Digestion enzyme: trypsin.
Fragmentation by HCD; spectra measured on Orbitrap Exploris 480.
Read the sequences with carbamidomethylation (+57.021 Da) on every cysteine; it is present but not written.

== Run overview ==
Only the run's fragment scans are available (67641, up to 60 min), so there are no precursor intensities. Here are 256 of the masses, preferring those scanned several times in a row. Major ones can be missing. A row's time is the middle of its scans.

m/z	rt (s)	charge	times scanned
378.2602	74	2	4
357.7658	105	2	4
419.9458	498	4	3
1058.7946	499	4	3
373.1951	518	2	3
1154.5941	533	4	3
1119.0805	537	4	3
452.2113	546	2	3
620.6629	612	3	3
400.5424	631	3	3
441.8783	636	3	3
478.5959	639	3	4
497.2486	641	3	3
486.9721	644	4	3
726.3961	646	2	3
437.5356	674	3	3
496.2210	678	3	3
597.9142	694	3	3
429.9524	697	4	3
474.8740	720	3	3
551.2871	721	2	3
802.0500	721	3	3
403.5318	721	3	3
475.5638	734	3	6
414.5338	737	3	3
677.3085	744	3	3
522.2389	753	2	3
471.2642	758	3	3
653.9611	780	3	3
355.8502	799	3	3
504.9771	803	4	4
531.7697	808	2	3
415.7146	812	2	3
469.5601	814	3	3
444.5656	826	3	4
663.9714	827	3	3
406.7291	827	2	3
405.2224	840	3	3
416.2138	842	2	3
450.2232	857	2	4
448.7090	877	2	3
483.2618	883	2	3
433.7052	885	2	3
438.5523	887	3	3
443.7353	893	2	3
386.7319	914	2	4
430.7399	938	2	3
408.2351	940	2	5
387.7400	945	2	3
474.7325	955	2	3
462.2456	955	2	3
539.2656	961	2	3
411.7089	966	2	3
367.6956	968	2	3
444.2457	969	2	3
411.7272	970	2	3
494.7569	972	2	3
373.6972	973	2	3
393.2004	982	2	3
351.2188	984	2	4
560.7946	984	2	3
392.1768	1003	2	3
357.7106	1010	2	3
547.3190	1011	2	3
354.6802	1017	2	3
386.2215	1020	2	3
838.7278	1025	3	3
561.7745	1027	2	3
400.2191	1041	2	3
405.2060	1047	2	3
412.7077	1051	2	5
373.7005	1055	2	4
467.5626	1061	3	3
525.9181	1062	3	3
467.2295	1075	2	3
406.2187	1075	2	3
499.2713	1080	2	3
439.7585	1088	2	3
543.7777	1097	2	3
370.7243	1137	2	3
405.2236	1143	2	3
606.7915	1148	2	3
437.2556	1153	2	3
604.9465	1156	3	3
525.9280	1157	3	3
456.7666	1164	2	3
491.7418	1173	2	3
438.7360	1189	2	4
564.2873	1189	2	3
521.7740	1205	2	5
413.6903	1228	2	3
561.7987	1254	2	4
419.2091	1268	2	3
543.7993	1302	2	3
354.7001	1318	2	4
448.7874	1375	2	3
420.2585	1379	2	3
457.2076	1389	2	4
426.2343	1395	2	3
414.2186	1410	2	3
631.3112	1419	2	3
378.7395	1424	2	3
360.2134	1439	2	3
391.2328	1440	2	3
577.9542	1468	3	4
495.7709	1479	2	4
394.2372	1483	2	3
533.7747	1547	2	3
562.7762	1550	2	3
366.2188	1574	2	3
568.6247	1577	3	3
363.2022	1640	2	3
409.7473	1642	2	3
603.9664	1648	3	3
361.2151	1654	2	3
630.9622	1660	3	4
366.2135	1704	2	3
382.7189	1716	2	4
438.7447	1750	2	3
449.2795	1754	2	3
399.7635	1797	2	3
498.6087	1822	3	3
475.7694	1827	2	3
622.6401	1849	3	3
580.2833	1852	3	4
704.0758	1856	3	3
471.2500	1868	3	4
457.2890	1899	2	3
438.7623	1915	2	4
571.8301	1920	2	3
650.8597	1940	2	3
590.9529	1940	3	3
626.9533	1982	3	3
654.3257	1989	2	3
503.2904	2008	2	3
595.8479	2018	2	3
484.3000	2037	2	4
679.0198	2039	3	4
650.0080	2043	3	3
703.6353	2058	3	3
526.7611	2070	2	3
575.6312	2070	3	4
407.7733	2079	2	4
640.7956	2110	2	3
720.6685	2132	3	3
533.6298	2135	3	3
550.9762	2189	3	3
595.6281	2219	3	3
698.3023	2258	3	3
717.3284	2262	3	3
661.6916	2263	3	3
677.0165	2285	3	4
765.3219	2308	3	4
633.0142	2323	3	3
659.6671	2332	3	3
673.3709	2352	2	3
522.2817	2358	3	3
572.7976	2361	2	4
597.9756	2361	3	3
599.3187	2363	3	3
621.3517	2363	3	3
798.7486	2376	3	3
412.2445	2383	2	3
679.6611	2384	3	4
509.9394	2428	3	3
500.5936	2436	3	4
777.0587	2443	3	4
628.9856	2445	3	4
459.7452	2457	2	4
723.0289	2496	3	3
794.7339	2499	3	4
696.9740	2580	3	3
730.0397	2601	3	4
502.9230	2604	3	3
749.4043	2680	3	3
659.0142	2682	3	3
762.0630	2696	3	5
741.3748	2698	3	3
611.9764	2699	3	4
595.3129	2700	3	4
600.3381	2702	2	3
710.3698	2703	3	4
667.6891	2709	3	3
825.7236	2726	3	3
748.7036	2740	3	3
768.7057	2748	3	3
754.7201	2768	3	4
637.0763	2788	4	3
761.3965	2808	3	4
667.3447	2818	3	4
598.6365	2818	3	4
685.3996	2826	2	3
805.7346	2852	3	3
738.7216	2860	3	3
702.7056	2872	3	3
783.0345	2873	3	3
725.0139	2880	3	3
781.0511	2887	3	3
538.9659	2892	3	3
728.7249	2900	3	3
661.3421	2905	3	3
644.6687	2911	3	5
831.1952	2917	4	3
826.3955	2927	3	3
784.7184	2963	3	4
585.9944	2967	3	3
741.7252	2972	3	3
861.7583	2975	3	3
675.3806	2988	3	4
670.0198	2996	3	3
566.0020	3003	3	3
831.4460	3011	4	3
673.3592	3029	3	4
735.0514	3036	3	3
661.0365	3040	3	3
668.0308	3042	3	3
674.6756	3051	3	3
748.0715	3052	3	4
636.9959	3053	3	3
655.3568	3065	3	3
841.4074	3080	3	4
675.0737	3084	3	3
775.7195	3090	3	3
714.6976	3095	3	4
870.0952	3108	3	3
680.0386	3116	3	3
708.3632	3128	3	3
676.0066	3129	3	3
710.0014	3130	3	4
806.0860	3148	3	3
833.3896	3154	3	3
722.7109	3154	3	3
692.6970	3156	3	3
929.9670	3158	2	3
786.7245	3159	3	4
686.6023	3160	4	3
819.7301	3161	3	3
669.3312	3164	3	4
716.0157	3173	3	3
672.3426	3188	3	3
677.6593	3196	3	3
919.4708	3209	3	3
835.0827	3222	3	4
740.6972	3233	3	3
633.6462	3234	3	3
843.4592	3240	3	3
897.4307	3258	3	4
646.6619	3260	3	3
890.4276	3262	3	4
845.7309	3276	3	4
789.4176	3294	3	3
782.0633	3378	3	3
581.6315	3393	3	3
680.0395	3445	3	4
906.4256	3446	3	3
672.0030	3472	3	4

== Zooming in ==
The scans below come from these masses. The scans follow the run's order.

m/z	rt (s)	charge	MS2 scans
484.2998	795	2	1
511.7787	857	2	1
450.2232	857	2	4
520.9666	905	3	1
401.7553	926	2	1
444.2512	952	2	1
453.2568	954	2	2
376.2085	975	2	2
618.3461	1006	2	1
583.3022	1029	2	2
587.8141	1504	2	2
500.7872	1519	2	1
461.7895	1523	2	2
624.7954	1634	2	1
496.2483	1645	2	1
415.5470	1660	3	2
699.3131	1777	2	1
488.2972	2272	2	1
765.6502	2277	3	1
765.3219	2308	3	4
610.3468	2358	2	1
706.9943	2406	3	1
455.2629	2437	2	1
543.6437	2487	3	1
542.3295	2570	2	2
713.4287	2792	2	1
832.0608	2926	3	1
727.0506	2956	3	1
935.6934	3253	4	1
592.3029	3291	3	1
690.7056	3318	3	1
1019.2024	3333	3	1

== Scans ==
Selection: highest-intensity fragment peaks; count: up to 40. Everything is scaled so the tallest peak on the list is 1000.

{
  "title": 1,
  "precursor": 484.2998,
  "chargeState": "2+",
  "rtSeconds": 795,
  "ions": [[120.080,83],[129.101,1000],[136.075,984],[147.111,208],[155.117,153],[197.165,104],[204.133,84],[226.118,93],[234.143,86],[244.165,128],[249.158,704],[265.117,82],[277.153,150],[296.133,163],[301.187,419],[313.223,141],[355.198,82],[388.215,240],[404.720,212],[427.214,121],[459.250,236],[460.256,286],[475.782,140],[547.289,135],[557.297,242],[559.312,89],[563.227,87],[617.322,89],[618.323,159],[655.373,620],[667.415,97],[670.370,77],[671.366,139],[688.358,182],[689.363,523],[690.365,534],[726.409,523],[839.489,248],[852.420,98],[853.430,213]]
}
Labelled peaks: y1-18 129.101 | y1 147.111 | y2 204.133 | y3 301.187 | b3 313.223 | y8-17^2 355.198 | y4 388.215 | parent-17^2 475.782 | y7 655.373 | b7 667.415 | y8 726.409 | y9 839.489
Top hit: KLAPAVSPGK [99%]

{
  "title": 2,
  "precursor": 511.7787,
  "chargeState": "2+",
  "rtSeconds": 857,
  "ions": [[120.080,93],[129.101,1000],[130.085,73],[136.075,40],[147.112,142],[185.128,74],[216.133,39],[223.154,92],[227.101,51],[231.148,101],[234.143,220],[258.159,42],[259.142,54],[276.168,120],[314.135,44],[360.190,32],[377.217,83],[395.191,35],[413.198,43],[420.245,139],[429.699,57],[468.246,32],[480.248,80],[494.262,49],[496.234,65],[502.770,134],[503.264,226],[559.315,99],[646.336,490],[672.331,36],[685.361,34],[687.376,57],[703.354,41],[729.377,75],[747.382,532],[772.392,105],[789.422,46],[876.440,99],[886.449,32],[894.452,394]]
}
Labelled peaks: F immonium 120.080 | y1-18 129.101 | y1-17 130.085 | y1 147.112 | y2-18 216.133 | PE internal 227.101 | y2 234.143 | b2-18 258.159 | b2-17 259.142 | b2 276.168 | PES internal 314.135 | b3-17 360.190 | b3 377.217 | PESV internal 413.198 | y4 420.245 | parent-18^2 502.770 | parent-17^2 503.264 | y6 646.336 | b6-18 672.331 | y7-18 729.377 | y7 747.382 | b7-17 772.392 | b8 876.440 | y8 894.452
Top hit: KFTPESVSK [99%]

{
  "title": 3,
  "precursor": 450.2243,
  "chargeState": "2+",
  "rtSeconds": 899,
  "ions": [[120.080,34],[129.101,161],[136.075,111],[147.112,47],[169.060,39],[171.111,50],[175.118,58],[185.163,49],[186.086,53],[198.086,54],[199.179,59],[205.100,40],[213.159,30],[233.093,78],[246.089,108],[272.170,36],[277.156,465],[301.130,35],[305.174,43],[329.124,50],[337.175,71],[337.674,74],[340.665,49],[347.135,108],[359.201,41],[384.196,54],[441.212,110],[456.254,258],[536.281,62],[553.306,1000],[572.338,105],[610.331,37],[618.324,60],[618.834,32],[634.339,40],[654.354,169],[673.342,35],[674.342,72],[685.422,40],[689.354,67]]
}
Labelled peaks: y1 175.118 | MT-28 internal 205.100 | MT internal 233.093 | b3 246.089 | y2 272.170 | y5^2 277.156 | b4-18 329.124 | b4 347.135 | y3 359.201 | y7-18^2 384.196 | parent-18^2 441.212 | y4 456.254 | y5-17 536.281 | y5 553.306 | y6 654.354
Top hit: GGMTPPSPR [99%]

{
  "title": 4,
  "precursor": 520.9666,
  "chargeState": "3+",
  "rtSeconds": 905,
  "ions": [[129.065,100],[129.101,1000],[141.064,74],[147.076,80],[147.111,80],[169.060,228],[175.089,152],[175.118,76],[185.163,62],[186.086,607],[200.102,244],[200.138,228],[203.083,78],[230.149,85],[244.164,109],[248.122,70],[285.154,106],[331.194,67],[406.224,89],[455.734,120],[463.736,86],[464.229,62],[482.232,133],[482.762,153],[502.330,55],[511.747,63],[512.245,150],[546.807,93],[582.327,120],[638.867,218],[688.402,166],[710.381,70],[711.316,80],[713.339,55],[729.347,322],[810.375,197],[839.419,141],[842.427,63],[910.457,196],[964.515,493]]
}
Labelled peaks: y1-18 129.065 | y1 147.076 | b2-17 169.060 | b2 186.086 | y2 248.122 | b3 285.154 | y4 482.232 | y9^2 482.762 | y10^2 546.807 | y11^2 582.327 | y12^2 638.867 | y13^2 688.402 | y9 964.515
Top hit: GQVLAKPGSIKPHTQ [99%]

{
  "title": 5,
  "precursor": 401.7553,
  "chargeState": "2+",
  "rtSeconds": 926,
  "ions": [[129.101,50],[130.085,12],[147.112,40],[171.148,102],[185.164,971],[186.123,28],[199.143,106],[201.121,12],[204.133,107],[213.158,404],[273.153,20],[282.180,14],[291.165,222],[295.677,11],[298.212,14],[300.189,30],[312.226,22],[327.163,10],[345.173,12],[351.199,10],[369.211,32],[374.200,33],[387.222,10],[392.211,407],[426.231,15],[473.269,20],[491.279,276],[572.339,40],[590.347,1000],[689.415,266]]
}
Labelled peaks: y1-18 129.101 | y1-17 130.085 | y1 147.112 | VV-28 internal 171.148 | a2 185.164 | y2-18 186.123 | VV internal 199.143 | VT internal 201.121 | y2 204.133 | b2 213.158 | y3-18 273.153 | VVT-18 internal 282.180 | y3 291.165 | y6^2 295.677 | VVV internal 298.212 | VVT internal 300.189 | b3 312.226 | VTSG internal 345.173 | y4-18 374.200 | VVTS internal 387.222 | y4 392.211 | y5-18 473.269 | y5 491.279 | y6-18 572.339 | y6 590.347 | y7 689.415
Top hit: IVVVTSGK [99%]

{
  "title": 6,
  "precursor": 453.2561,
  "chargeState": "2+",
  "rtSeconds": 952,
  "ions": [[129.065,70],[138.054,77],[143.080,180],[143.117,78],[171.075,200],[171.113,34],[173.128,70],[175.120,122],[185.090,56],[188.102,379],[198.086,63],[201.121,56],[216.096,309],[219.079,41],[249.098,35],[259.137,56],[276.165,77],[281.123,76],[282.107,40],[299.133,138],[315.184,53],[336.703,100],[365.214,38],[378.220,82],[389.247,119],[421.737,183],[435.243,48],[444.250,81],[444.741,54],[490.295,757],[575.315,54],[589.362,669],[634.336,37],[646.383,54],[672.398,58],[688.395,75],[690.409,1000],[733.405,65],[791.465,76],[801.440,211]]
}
Labelled peaks: TV-28 internal 173.128 | y1 175.120 | a2 188.102 | b2-18 198.086 | TV internal 201.121 | b2 216.096 | y2-17 259.137 | y2 276.165 | b3-18 299.133 | y6-18^2 336.703 | y3 389.247 | parent-18^2 444.250 | parent-17^2 444.741 | y4 490.295 | y5 589.362 | y6-18 672.398 | y6 690.409
Top hit: NTTVTLTR [99%]

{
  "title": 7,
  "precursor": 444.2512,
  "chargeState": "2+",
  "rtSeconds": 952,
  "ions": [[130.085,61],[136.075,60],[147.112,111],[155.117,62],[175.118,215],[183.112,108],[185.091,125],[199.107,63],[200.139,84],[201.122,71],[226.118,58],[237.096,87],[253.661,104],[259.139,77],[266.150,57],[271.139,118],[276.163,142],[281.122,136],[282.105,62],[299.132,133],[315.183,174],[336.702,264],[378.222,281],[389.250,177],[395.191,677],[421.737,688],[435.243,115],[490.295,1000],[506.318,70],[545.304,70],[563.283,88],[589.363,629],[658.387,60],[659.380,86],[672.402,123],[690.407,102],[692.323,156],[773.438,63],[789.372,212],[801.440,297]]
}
Compared with scan 6, this peptide measures about 18.01 Da lighter. Recurring here: that scan's y1, y2, y3, y4 and y5. Shifted by that mass: that scan's y6 to 672.402.
Labelled peaks: T(-h2o)V-28 internal 155.117 | y1 175.118 | T(-h2o)V internal 183.112 | TT(-h2o) internal 185.091 | VT internal 201.122 | y2-17 259.139 | a3 271.139 | y2 276.163 | b3-18 281.122 | b3-17 282.105 | b3 299.132 | y6^2 336.702 | y7-18^2 378.222 | y3 389.250 | parent-18^2 435.243 | y4 490.295 | y5 589.363 | y6 672.402 | y7 773.438
Top hit: NTT(-h2o)VTLTR [50%]; else NT(-h2o)TVTLTR [40%]
Localization is not certain.

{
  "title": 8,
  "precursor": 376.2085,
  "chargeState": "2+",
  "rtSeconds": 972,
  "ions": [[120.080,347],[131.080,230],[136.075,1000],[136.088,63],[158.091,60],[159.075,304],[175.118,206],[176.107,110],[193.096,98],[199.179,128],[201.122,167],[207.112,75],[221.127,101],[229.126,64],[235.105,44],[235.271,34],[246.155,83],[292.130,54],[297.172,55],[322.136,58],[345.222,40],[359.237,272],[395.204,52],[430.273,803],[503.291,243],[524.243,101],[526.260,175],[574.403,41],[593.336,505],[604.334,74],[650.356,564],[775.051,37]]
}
Labelled peaks: a2 131.080 | Y immonium 136.075 | y1-17 158.091 | b2 159.075 | y1 175.118 | YA-28 internal 207.112 | y2-17 229.126 | YA internal 235.105 | y2 246.155 | y5^2 297.172 | b3 322.136 | y3 359.237 | y4 430.273 | y5 593.336 | y6 650.356
Top hit: TGYALAR [99%]

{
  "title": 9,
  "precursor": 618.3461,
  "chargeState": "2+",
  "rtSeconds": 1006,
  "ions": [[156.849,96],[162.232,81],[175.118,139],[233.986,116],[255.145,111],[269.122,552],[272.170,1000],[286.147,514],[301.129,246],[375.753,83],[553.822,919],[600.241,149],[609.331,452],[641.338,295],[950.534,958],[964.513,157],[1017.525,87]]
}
Labelled peaks: y1 175.118 | y2-17 255.145 | b2-17 269.122 | y2 272.170 | b2 286.147 | y10^2 553.822 | parent-18^2 609.331 | y6 641.338 | y9 950.534 | b9 964.513
Top hit: ERPLVPNSAPR [99%]

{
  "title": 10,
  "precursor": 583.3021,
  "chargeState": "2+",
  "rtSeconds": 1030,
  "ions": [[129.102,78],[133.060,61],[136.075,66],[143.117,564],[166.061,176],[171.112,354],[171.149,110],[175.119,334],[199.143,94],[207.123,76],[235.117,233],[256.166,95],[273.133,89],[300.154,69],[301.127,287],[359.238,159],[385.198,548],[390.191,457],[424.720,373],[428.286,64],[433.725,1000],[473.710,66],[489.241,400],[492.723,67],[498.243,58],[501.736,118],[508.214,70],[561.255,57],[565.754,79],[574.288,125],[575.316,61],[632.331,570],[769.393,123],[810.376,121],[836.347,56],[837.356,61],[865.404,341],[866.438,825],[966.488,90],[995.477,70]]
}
Labelled peaks: a2 143.117 | b2 171.112 | y1 175.119 | PH-28 internal 207.123 | PH internal 235.117 | b3 300.154 | y3 359.238 | y7^2 385.198 | y8-18^2 424.720 | y8^2 433.725 | y9-18^2 489.241 | y9^2 498.243 | PHGTD internal 508.214 | parent-18^2 574.288 | y5 575.316 | y6 632.331 | y7 769.393 | y8 866.438 | y9 995.477
Top hit: GIEPHGTDALR [99%]

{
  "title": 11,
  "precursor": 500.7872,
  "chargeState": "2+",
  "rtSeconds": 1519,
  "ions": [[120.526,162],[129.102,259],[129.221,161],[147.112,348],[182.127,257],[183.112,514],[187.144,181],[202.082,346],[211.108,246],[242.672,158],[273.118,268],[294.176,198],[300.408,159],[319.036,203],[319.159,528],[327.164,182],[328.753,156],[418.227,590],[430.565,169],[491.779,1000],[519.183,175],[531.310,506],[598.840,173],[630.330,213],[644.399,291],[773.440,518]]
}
Labelled peaks: y1-18 129.102 | y1 147.112 | b2-17 211.108 | y3 319.159 | y4 418.227 | parent-18^2 491.779 | y5 531.310 | y6 644.399 | y7 773.440
Top hit: QVEIIVGDK [99%]

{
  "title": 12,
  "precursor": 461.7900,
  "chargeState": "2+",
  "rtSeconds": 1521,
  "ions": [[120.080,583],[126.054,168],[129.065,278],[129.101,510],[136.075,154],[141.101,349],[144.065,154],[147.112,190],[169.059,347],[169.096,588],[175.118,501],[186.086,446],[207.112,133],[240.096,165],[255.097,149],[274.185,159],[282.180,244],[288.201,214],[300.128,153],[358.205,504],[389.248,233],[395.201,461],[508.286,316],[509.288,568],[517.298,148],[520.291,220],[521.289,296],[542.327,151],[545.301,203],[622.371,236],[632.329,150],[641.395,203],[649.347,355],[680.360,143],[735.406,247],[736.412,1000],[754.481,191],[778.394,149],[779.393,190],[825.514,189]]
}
Labelled peaks: y1-18 129.101 | a2 141.101 | y1 147.112 | b2 169.096 | b3 282.180 | y3 358.205 | y5 542.327 | y6 641.395 | y7 754.481 | y8 825.514
Top hit: PALVLAPNK [99%]

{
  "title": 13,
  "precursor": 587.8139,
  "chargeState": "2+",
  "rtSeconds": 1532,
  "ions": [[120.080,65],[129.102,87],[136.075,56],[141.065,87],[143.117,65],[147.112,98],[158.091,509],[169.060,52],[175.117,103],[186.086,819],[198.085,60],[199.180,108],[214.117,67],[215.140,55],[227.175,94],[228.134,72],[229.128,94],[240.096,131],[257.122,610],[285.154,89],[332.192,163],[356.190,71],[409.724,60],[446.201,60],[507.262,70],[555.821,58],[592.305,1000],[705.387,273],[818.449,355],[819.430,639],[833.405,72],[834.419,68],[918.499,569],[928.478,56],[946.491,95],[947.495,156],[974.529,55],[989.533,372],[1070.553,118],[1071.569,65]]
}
Labelled peaks: y1-18 129.102 | Y immonium 136.075 | y1 147.112 | a2 158.091 | b2-17 169.060 | b2 186.086 | VN internal 214.117 | NL internal 228.134 | a3 229.128 | b3-17 240.096 | b3 257.122 | AVN internal 285.154 | y4 332.192 | b4 356.190 | PYGGA internal 446.201 | y6 592.305 | y7 705.387 | y8 819.430 | y9 918.499 | y10 989.533
Top hit: NAAVNLPYGGAK [99%]

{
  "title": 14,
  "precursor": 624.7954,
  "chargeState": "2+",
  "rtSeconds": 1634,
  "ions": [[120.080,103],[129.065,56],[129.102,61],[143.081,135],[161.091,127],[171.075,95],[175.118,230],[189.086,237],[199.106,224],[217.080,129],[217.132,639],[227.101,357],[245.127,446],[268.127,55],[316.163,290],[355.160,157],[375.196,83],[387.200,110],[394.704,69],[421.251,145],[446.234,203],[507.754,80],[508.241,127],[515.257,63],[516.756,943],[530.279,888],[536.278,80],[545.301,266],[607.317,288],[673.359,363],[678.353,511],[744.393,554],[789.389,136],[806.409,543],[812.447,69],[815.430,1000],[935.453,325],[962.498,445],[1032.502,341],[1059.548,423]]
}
Labelled peaks: F immonium 120.080 | y1 175.118 | a2 189.086 | b2 217.080 | PEQ internal 355.160 | y7-18^2 394.704 | y3 421.251 | y9-18^2 507.754 | y9-17^2 508.241 | y9^2 516.756 | y4 536.278 | y5 607.317 | y6 678.353 | y7-17 789.389 | y7 806.409 | y8 935.453 | y9 1032.502
Top hit: TDPEQAADFVR [99%]

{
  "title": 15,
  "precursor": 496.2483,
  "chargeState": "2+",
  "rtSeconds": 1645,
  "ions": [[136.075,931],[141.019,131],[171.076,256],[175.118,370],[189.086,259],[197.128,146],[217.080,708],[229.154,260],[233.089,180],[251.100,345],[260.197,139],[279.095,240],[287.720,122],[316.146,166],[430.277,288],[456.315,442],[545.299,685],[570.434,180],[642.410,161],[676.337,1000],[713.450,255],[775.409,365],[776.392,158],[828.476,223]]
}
Labelled peaks: y1 175.118 | a2 189.086 | b2 217.080 | b3 316.146 | y4 430.277 | y5 545.299 | y6 676.337 | y7 775.409
Top hit: TDVMDAALR [99%]

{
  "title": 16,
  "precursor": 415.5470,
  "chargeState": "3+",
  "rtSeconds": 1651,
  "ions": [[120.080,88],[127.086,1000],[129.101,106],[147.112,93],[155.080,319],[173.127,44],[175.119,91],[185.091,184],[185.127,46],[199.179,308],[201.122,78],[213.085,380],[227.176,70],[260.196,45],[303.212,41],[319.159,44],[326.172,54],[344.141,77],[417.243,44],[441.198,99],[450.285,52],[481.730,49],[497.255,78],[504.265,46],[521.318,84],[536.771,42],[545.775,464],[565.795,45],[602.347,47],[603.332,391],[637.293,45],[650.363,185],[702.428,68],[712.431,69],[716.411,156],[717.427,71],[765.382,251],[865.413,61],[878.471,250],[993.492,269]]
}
Labelled peaks: F immonium 120.080 | a2 127.086 | y1-18 129.101 | y1 147.112 | b2 155.080 | PD-28 internal 185.091 | PD internal 213.085 | y2 303.212 | PDL internal 326.172 | DLD internal 344.141 | PDLD internal 441.198 | y3 450.285 | y8^2 497.255 | y4 521.318 | y9-18^2 536.771 | y9^2 545.775 | y5 650.363 | y6 765.382 | y7 878.471 | y8 993.492
Top hit: GPPDLDEAFRK [99%]

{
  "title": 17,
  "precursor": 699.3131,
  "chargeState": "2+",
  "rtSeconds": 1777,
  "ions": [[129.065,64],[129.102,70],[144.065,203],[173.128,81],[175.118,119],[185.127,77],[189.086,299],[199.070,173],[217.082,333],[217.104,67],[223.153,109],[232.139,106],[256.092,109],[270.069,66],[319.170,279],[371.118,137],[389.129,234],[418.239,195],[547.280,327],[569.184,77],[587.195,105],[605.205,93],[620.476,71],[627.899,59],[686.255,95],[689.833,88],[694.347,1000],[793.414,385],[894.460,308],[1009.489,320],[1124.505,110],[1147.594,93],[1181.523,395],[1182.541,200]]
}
Labelled peaks: y1 175.118 | a2 189.086 | b2-18 199.070 | b2 217.082 | y2 232.139 | b3-18 256.092 | y3 319.170 | b4-18 371.118 | b4 389.129 | y4 418.239 | y5 547.280 | b6-18 587.195 | b6 605.205 | b7-18 686.255 | y6 694.347 | y7 793.414 | y8 894.460 | y9 1009.489 | y10 1124.505 | y11 1181.523
Top hit: DTGDDTVFEVSGR [99%]

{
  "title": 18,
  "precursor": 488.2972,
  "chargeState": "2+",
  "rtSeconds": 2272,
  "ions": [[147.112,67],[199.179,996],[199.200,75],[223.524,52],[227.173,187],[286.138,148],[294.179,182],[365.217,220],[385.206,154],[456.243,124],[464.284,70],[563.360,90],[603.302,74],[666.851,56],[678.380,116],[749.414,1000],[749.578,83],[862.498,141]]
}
Labelled peaks: y1 147.112 | a2 199.179 | b2 227.173 | ADV internal 286.138 | y2 294.179 | y3 365.217 | ADVV internal 385.206 | y4 464.284 | y6 678.380 | y7 749.414 | y8 862.498
Top hit: LIADVVAFK [99%]

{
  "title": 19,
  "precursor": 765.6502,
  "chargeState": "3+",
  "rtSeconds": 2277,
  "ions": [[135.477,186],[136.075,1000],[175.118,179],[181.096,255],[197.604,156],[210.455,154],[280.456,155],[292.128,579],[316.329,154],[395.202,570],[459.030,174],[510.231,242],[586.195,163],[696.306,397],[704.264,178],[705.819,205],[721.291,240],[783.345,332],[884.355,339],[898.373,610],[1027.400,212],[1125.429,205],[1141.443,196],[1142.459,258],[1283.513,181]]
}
Labelled peaks: Y immonium 136.075 | y1 175.118 | b2 292.128 | y3 395.202 | y4 510.231 | y5 696.306 | b5-17 704.264 | b5 721.291 | y6 783.345 | b6 884.355 | y7 898.373 | y8 1027.400 | y9 1141.443 | y11 1283.513
Top hit: YQWENYQAANEN(deam)SWDGYR [98%]

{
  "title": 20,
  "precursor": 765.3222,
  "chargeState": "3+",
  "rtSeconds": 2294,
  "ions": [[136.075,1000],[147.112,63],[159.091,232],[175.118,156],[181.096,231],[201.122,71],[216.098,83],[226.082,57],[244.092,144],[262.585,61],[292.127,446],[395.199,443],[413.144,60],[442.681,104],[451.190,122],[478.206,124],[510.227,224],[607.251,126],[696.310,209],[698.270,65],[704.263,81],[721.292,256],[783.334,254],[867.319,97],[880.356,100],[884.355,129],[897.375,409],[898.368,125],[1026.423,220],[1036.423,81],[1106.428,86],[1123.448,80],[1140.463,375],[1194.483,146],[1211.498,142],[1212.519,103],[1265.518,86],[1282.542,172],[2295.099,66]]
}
Compared with scan 19, the neutral mass is about 0.98 Da lighter. The peaks in common include scan 19's b2, b5, b6, y1, y3, y4, y5 and y6. Moved by the same mass: that scan's y7 to 897.375, y8 to 1026.423, y9 to 1140.463, y11 to 1282.542.
Labelled peaks: Y immonium 136.075 | W immonium 159.091 | y1 175.118 | EN-28 internal 216.098 | EN-18 internal 226.082 | EN internal 244.092 | b2 292.127 | y3 395.199 | b3 478.206 | y4 510.227 | b4 607.251 | y5 696.310 | b5-17 704.263 | b5 721.292 | y6 783.334 | b6-17 867.319 | y7-17 880.356 | b6 884.355 | y7 897.375 | y8 1026.423 | y9-17 1123.448 | y9 1140.463 | y10-17 1194.483 | y10 1211.498 | y11-17 1265.518 | y11 1282.542
Top hit: YQWENYQAANENSWDGYR [99%]

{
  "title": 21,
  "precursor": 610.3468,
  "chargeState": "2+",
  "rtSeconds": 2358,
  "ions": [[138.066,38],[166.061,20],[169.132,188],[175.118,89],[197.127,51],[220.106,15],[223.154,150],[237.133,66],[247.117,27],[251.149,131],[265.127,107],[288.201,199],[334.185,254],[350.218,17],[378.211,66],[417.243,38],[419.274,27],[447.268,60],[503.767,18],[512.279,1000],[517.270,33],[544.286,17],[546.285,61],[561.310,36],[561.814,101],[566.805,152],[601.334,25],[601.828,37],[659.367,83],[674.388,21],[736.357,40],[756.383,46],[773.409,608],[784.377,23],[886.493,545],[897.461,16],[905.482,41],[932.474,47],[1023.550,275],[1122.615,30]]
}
Labelled peaks: a2 169.132 | y1 175.118 | b2 197.127 | HI-28 internal 223.154 | VH internal 237.133 | HI internal 251.149 | y2 288.201 | b3 334.185 | VHI internal 350.218 | y3 417.243 | a4 419.274 | b4 447.268 | y8-17^2 503.767 | y8^2 512.279 | b5-17 544.286 | y4 546.285 | b5 561.310 | y9^2 561.814 | parent-18^2 601.334 | parent-17^2 601.828 | y5 659.367 | b6 674.388 | y6-17 756.383 | y6 773.409 | y7 886.493 | b8 932.474 | y8 1023.550 | y9 1122.615
Top hit: PVHINIEEIR [90%]

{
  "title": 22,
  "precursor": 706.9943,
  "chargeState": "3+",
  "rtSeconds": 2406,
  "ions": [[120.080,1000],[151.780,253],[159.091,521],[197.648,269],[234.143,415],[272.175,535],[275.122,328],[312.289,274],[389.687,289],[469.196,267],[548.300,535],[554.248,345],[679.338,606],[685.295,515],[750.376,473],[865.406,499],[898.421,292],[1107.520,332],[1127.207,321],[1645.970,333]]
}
Labelled peaks: F immonium 120.080 | W immonium 159.091 | y2 234.143 | a2 272.175 | HH internal 275.122 | b6^2 389.687 | y5 548.300 | b9^2 554.248 | y6 679.338 | b11^2 685.295 | y7 750.376 | y8 865.406
Top hit: WIHHFGVDDFDAMTNVSK [90%]

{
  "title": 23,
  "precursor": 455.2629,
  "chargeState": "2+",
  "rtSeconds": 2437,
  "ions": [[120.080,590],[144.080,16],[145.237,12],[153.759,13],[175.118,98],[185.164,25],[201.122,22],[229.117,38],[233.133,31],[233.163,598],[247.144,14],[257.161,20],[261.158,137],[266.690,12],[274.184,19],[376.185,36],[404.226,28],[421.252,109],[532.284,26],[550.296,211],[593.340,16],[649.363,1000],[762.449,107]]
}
Labelled peaks: F immonium 120.080 | y1 175.118 | VE-28 internal 201.122 | VE internal 229.117 | a2 233.163 | FV internal 247.144 | y2-17 257.161 | b2 261.158 | y2 274.184 | VEF internal 376.185 | y3-17 404.226 | y3 421.252 | y4-18 532.284 | y4 550.296 | y5 649.363 | y6 762.449
Top hit: FIVEFVR [99%]

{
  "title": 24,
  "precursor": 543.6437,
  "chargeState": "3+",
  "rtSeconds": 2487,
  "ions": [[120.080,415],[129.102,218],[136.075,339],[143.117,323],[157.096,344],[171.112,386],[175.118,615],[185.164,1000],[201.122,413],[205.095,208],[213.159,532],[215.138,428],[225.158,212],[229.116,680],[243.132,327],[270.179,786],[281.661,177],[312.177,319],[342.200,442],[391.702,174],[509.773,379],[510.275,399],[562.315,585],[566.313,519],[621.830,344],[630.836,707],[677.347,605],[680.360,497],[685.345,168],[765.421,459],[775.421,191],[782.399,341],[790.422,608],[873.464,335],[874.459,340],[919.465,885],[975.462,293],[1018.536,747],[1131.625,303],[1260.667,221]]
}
Labelled peaks: a2 129.102 | GL-28 internal 143.117 | b2 157.096 | GL internal 171.112 | y1 175.118 | LV-28 internal 185.164 | VE-28 internal 201.122 | LV internal 213.159 | EL-28 internal 215.138 | VE internal 229.116 | EL internal 243.132 | b3 270.179 | y4^2 281.661 | y2 312.177 | LVE internal 342.200 | y8^2 509.773 | y8^2 isotope 510.275 | y4 562.315 | y9^2 566.313 | y10-18^2 621.830 | y10^2 630.836 | y5 677.347 | y11^2 680.360 | y13^2 765.421 | y6 790.422 | y7 919.465 | y8 1018.536 | y9 1131.625 | y10 1260.667
Top hit: VGLVELVEIDHIHR [99%]

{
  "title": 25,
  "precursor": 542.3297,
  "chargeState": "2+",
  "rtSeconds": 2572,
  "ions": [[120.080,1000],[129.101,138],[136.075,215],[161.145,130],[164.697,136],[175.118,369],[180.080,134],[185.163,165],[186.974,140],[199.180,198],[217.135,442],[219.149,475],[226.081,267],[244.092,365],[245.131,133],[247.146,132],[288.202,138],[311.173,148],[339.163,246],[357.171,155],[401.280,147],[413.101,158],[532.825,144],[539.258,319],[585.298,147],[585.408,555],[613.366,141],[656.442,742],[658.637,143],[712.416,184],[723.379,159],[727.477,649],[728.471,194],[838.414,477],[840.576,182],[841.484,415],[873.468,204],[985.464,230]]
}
Labelled peaks: y1 175.118 | b2-18 226.081 | b2 244.092 | y2 288.202 | b3-18 339.163 | b3 357.171 | y3 401.280 | y5 585.408 | y6 656.442 | y7 727.477 | y8 840.576
Top hit: ENLAAAILIR [99%]

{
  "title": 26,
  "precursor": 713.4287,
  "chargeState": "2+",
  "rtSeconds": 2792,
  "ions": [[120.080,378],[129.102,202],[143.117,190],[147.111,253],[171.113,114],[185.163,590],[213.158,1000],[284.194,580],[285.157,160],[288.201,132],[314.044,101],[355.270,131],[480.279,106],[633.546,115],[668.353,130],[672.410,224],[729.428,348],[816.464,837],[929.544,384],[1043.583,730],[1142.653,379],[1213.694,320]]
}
Labelled peaks: y1-18 129.102 | AV-28 internal 143.117 | y1 147.111 | AV internal 171.113 | a2 185.163 | b2 213.158 | b3 284.194 | b5-17 480.279 | y6 672.410 | y7 729.428 | y8 816.464 | y9 929.544 | y10 1043.583 | y11 1142.653 | y12 1213.694
Top hit: VLAVNLSGPMLLAK [99%]

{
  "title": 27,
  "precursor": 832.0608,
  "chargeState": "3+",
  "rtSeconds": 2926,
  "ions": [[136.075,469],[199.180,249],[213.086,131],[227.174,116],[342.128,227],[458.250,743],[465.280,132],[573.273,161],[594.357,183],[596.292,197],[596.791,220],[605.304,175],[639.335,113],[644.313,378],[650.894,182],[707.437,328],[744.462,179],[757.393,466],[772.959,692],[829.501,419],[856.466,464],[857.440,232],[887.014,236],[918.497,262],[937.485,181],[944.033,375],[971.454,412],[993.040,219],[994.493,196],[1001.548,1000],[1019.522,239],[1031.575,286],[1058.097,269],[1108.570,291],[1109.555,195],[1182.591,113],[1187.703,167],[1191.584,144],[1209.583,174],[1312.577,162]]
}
Labelled peaks: Y immonium 136.075 | PDE internal 342.128 | y3 458.250 | y4 573.273 | y5 644.313 | y6 757.393 | y7 856.466 | b8 971.454 | y8 1019.522 | y9 1182.591 | b11 1312.577
Top hit: LHDSYQLNPDEYYVLADPWR [90%]

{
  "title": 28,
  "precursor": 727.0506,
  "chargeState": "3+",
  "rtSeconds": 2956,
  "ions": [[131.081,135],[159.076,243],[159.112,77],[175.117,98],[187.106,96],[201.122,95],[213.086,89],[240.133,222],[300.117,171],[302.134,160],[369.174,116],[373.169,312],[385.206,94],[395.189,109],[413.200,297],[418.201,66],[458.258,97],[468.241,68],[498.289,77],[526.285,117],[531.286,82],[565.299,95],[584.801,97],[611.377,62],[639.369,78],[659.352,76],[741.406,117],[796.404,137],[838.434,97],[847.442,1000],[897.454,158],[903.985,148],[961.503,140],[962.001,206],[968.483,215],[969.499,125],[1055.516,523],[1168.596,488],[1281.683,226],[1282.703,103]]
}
Labelled peaks: a2 131.081 | b2 159.076 | SV-28 internal 159.112 | y1 175.117 | SV internal 187.106 | SL internal 201.122 | PD internal 213.086 | b3-18 240.133 | PDS internal 300.117 | SVD internal 302.134 | b4 373.169 | LPDS internal 413.200 | b5-18 468.241 | PDSLI internal 526.285 | b6-18 565.299 | y10^2 584.801 | PDSLIL internal 639.369 | y13^2 741.406 | y15-18^2 838.434 | y15^2 847.442 | y16^2 903.985 | y17^2 961.503 | y17^2 isotope 962.001 | y8 968.483 | y9 1055.516 | y10 1168.596 | y11 1281.683
Top hit: ASVDLPDSLILSVSHQLNDR [99%]

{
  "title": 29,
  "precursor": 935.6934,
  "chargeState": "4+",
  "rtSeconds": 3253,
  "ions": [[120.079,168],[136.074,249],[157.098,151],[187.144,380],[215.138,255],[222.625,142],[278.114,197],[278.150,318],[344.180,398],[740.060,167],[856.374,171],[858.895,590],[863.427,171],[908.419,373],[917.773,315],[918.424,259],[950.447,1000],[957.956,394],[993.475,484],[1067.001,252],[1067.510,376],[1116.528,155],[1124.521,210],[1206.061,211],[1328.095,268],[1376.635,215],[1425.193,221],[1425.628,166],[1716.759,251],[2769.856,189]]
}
Labelled peaks: F immonium 120.079 | Y immonium 136.074 | a2 187.144 | b2 215.138 | YN internal 278.114 | y2 278.150 | b3 344.180 | y13^2 858.895 | y14^2 908.419 | y22^3 917.773 | y15^2 957.956 | y16^2 993.475 | y17^2 1067.001 | y17^2 isotope 1067.510 | b28^3 1116.528 | y13 1716.759
Top hit: TLEWSTSSPPPFYNFAVVPQIHDRDEFWDMK [90%]

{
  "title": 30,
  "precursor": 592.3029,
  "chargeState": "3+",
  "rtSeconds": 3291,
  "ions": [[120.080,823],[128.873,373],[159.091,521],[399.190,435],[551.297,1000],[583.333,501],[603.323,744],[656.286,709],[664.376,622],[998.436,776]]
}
Labelled peaks: F immonium 120.080 | W immonium 159.091 | b4 399.190 | y4 551.297 | b6 656.286 | y5 664.376 | b9 998.436
Top hit: APTEQEINDLIFAWK [90%]

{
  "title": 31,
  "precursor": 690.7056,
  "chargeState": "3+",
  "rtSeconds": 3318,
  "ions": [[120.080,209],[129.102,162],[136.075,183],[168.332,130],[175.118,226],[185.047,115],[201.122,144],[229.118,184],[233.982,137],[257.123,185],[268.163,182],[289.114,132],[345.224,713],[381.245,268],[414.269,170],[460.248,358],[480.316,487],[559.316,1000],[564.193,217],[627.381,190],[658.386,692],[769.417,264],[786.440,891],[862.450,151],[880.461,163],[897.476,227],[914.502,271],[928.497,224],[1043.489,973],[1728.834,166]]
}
Labelled peaks: none
Top hit: not identified

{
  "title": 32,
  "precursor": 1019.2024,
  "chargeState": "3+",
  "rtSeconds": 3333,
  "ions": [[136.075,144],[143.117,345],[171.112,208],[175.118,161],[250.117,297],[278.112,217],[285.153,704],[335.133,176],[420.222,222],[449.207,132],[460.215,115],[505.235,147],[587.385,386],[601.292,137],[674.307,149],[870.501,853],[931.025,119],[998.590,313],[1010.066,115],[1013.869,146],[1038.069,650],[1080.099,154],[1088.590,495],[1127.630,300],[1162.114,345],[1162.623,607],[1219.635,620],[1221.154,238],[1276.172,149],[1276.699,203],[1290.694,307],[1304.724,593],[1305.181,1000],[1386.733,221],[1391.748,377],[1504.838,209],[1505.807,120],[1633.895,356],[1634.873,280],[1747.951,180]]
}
Labelled peaks: Y immonium 136.075 | a2 143.117 | b2 171.112 | y1 175.118 | NY-28 internal 250.117 | NY internal 278.112 | b3 285.153 | NYG internal 335.133 | b5 505.235 | y5 587.385 | b6-17 601.292 | y8 870.501 | y9 998.590 | y19^2 1038.069 | y20^2 1088.590 | y10 1127.630 | y21^2 1162.114 | y21^2 isotope 1162.623 | y22^2 1219.635 | y23^2 1276.172 | y11 1290.694 | y12 1391.748 | y13 1504.838 | y14 1633.895
Top hit: GLNYGLDFTGGTLIELTYEKPADVTLVR [99%]

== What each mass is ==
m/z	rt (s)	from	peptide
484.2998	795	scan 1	KLAPAVSPGK
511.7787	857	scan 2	KFTPESVSK
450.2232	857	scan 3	GGMTPPSPR
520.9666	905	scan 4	GQVLAKPGSIKPHTQ
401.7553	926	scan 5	IVVVTSGK
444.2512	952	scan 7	NTT(-h2o)VTLTR (site uncertain)
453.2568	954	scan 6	NTTVTLTR
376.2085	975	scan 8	TGYALAR
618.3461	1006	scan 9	ERPLVPNSAPR
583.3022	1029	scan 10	GIEPHGTDALR
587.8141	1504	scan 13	NAAVNLPYGGAK
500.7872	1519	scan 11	QVEIIVGDK
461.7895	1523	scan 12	PALVLAPNK
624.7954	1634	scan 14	TDPEQAADFVR
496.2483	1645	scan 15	TDVMDAALR
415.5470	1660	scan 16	GPPDLDEAFRK
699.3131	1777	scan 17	DTGDDTVFEVSGR
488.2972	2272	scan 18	LIADVVAFK
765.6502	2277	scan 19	YQWENYQAANEN(deam)SWDGYR
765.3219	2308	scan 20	YQWENYQAANENSWDGYR
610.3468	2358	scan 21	PVHINIEEIR
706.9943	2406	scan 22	WIHHFGVDDFDAMTNVSK
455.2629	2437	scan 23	FIVEFVR
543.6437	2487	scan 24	VGLVELVEIDHIHR
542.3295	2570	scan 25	ENLAAAILIR
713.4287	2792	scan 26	VLAVNLSGPMLLAK
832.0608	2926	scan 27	LHDSYQLNPDEYYVLADPWR
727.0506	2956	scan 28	ASVDLPDSLILSVSHQLNDR
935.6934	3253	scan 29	TLEWSTSSPPPFYNFAVVPQIHDRDEFWDMK
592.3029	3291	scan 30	APTEQEINDLIFAWK
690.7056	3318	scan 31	unlabelled
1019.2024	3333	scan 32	GLNYGLDFTGGTLIELTYEKPADVTLVR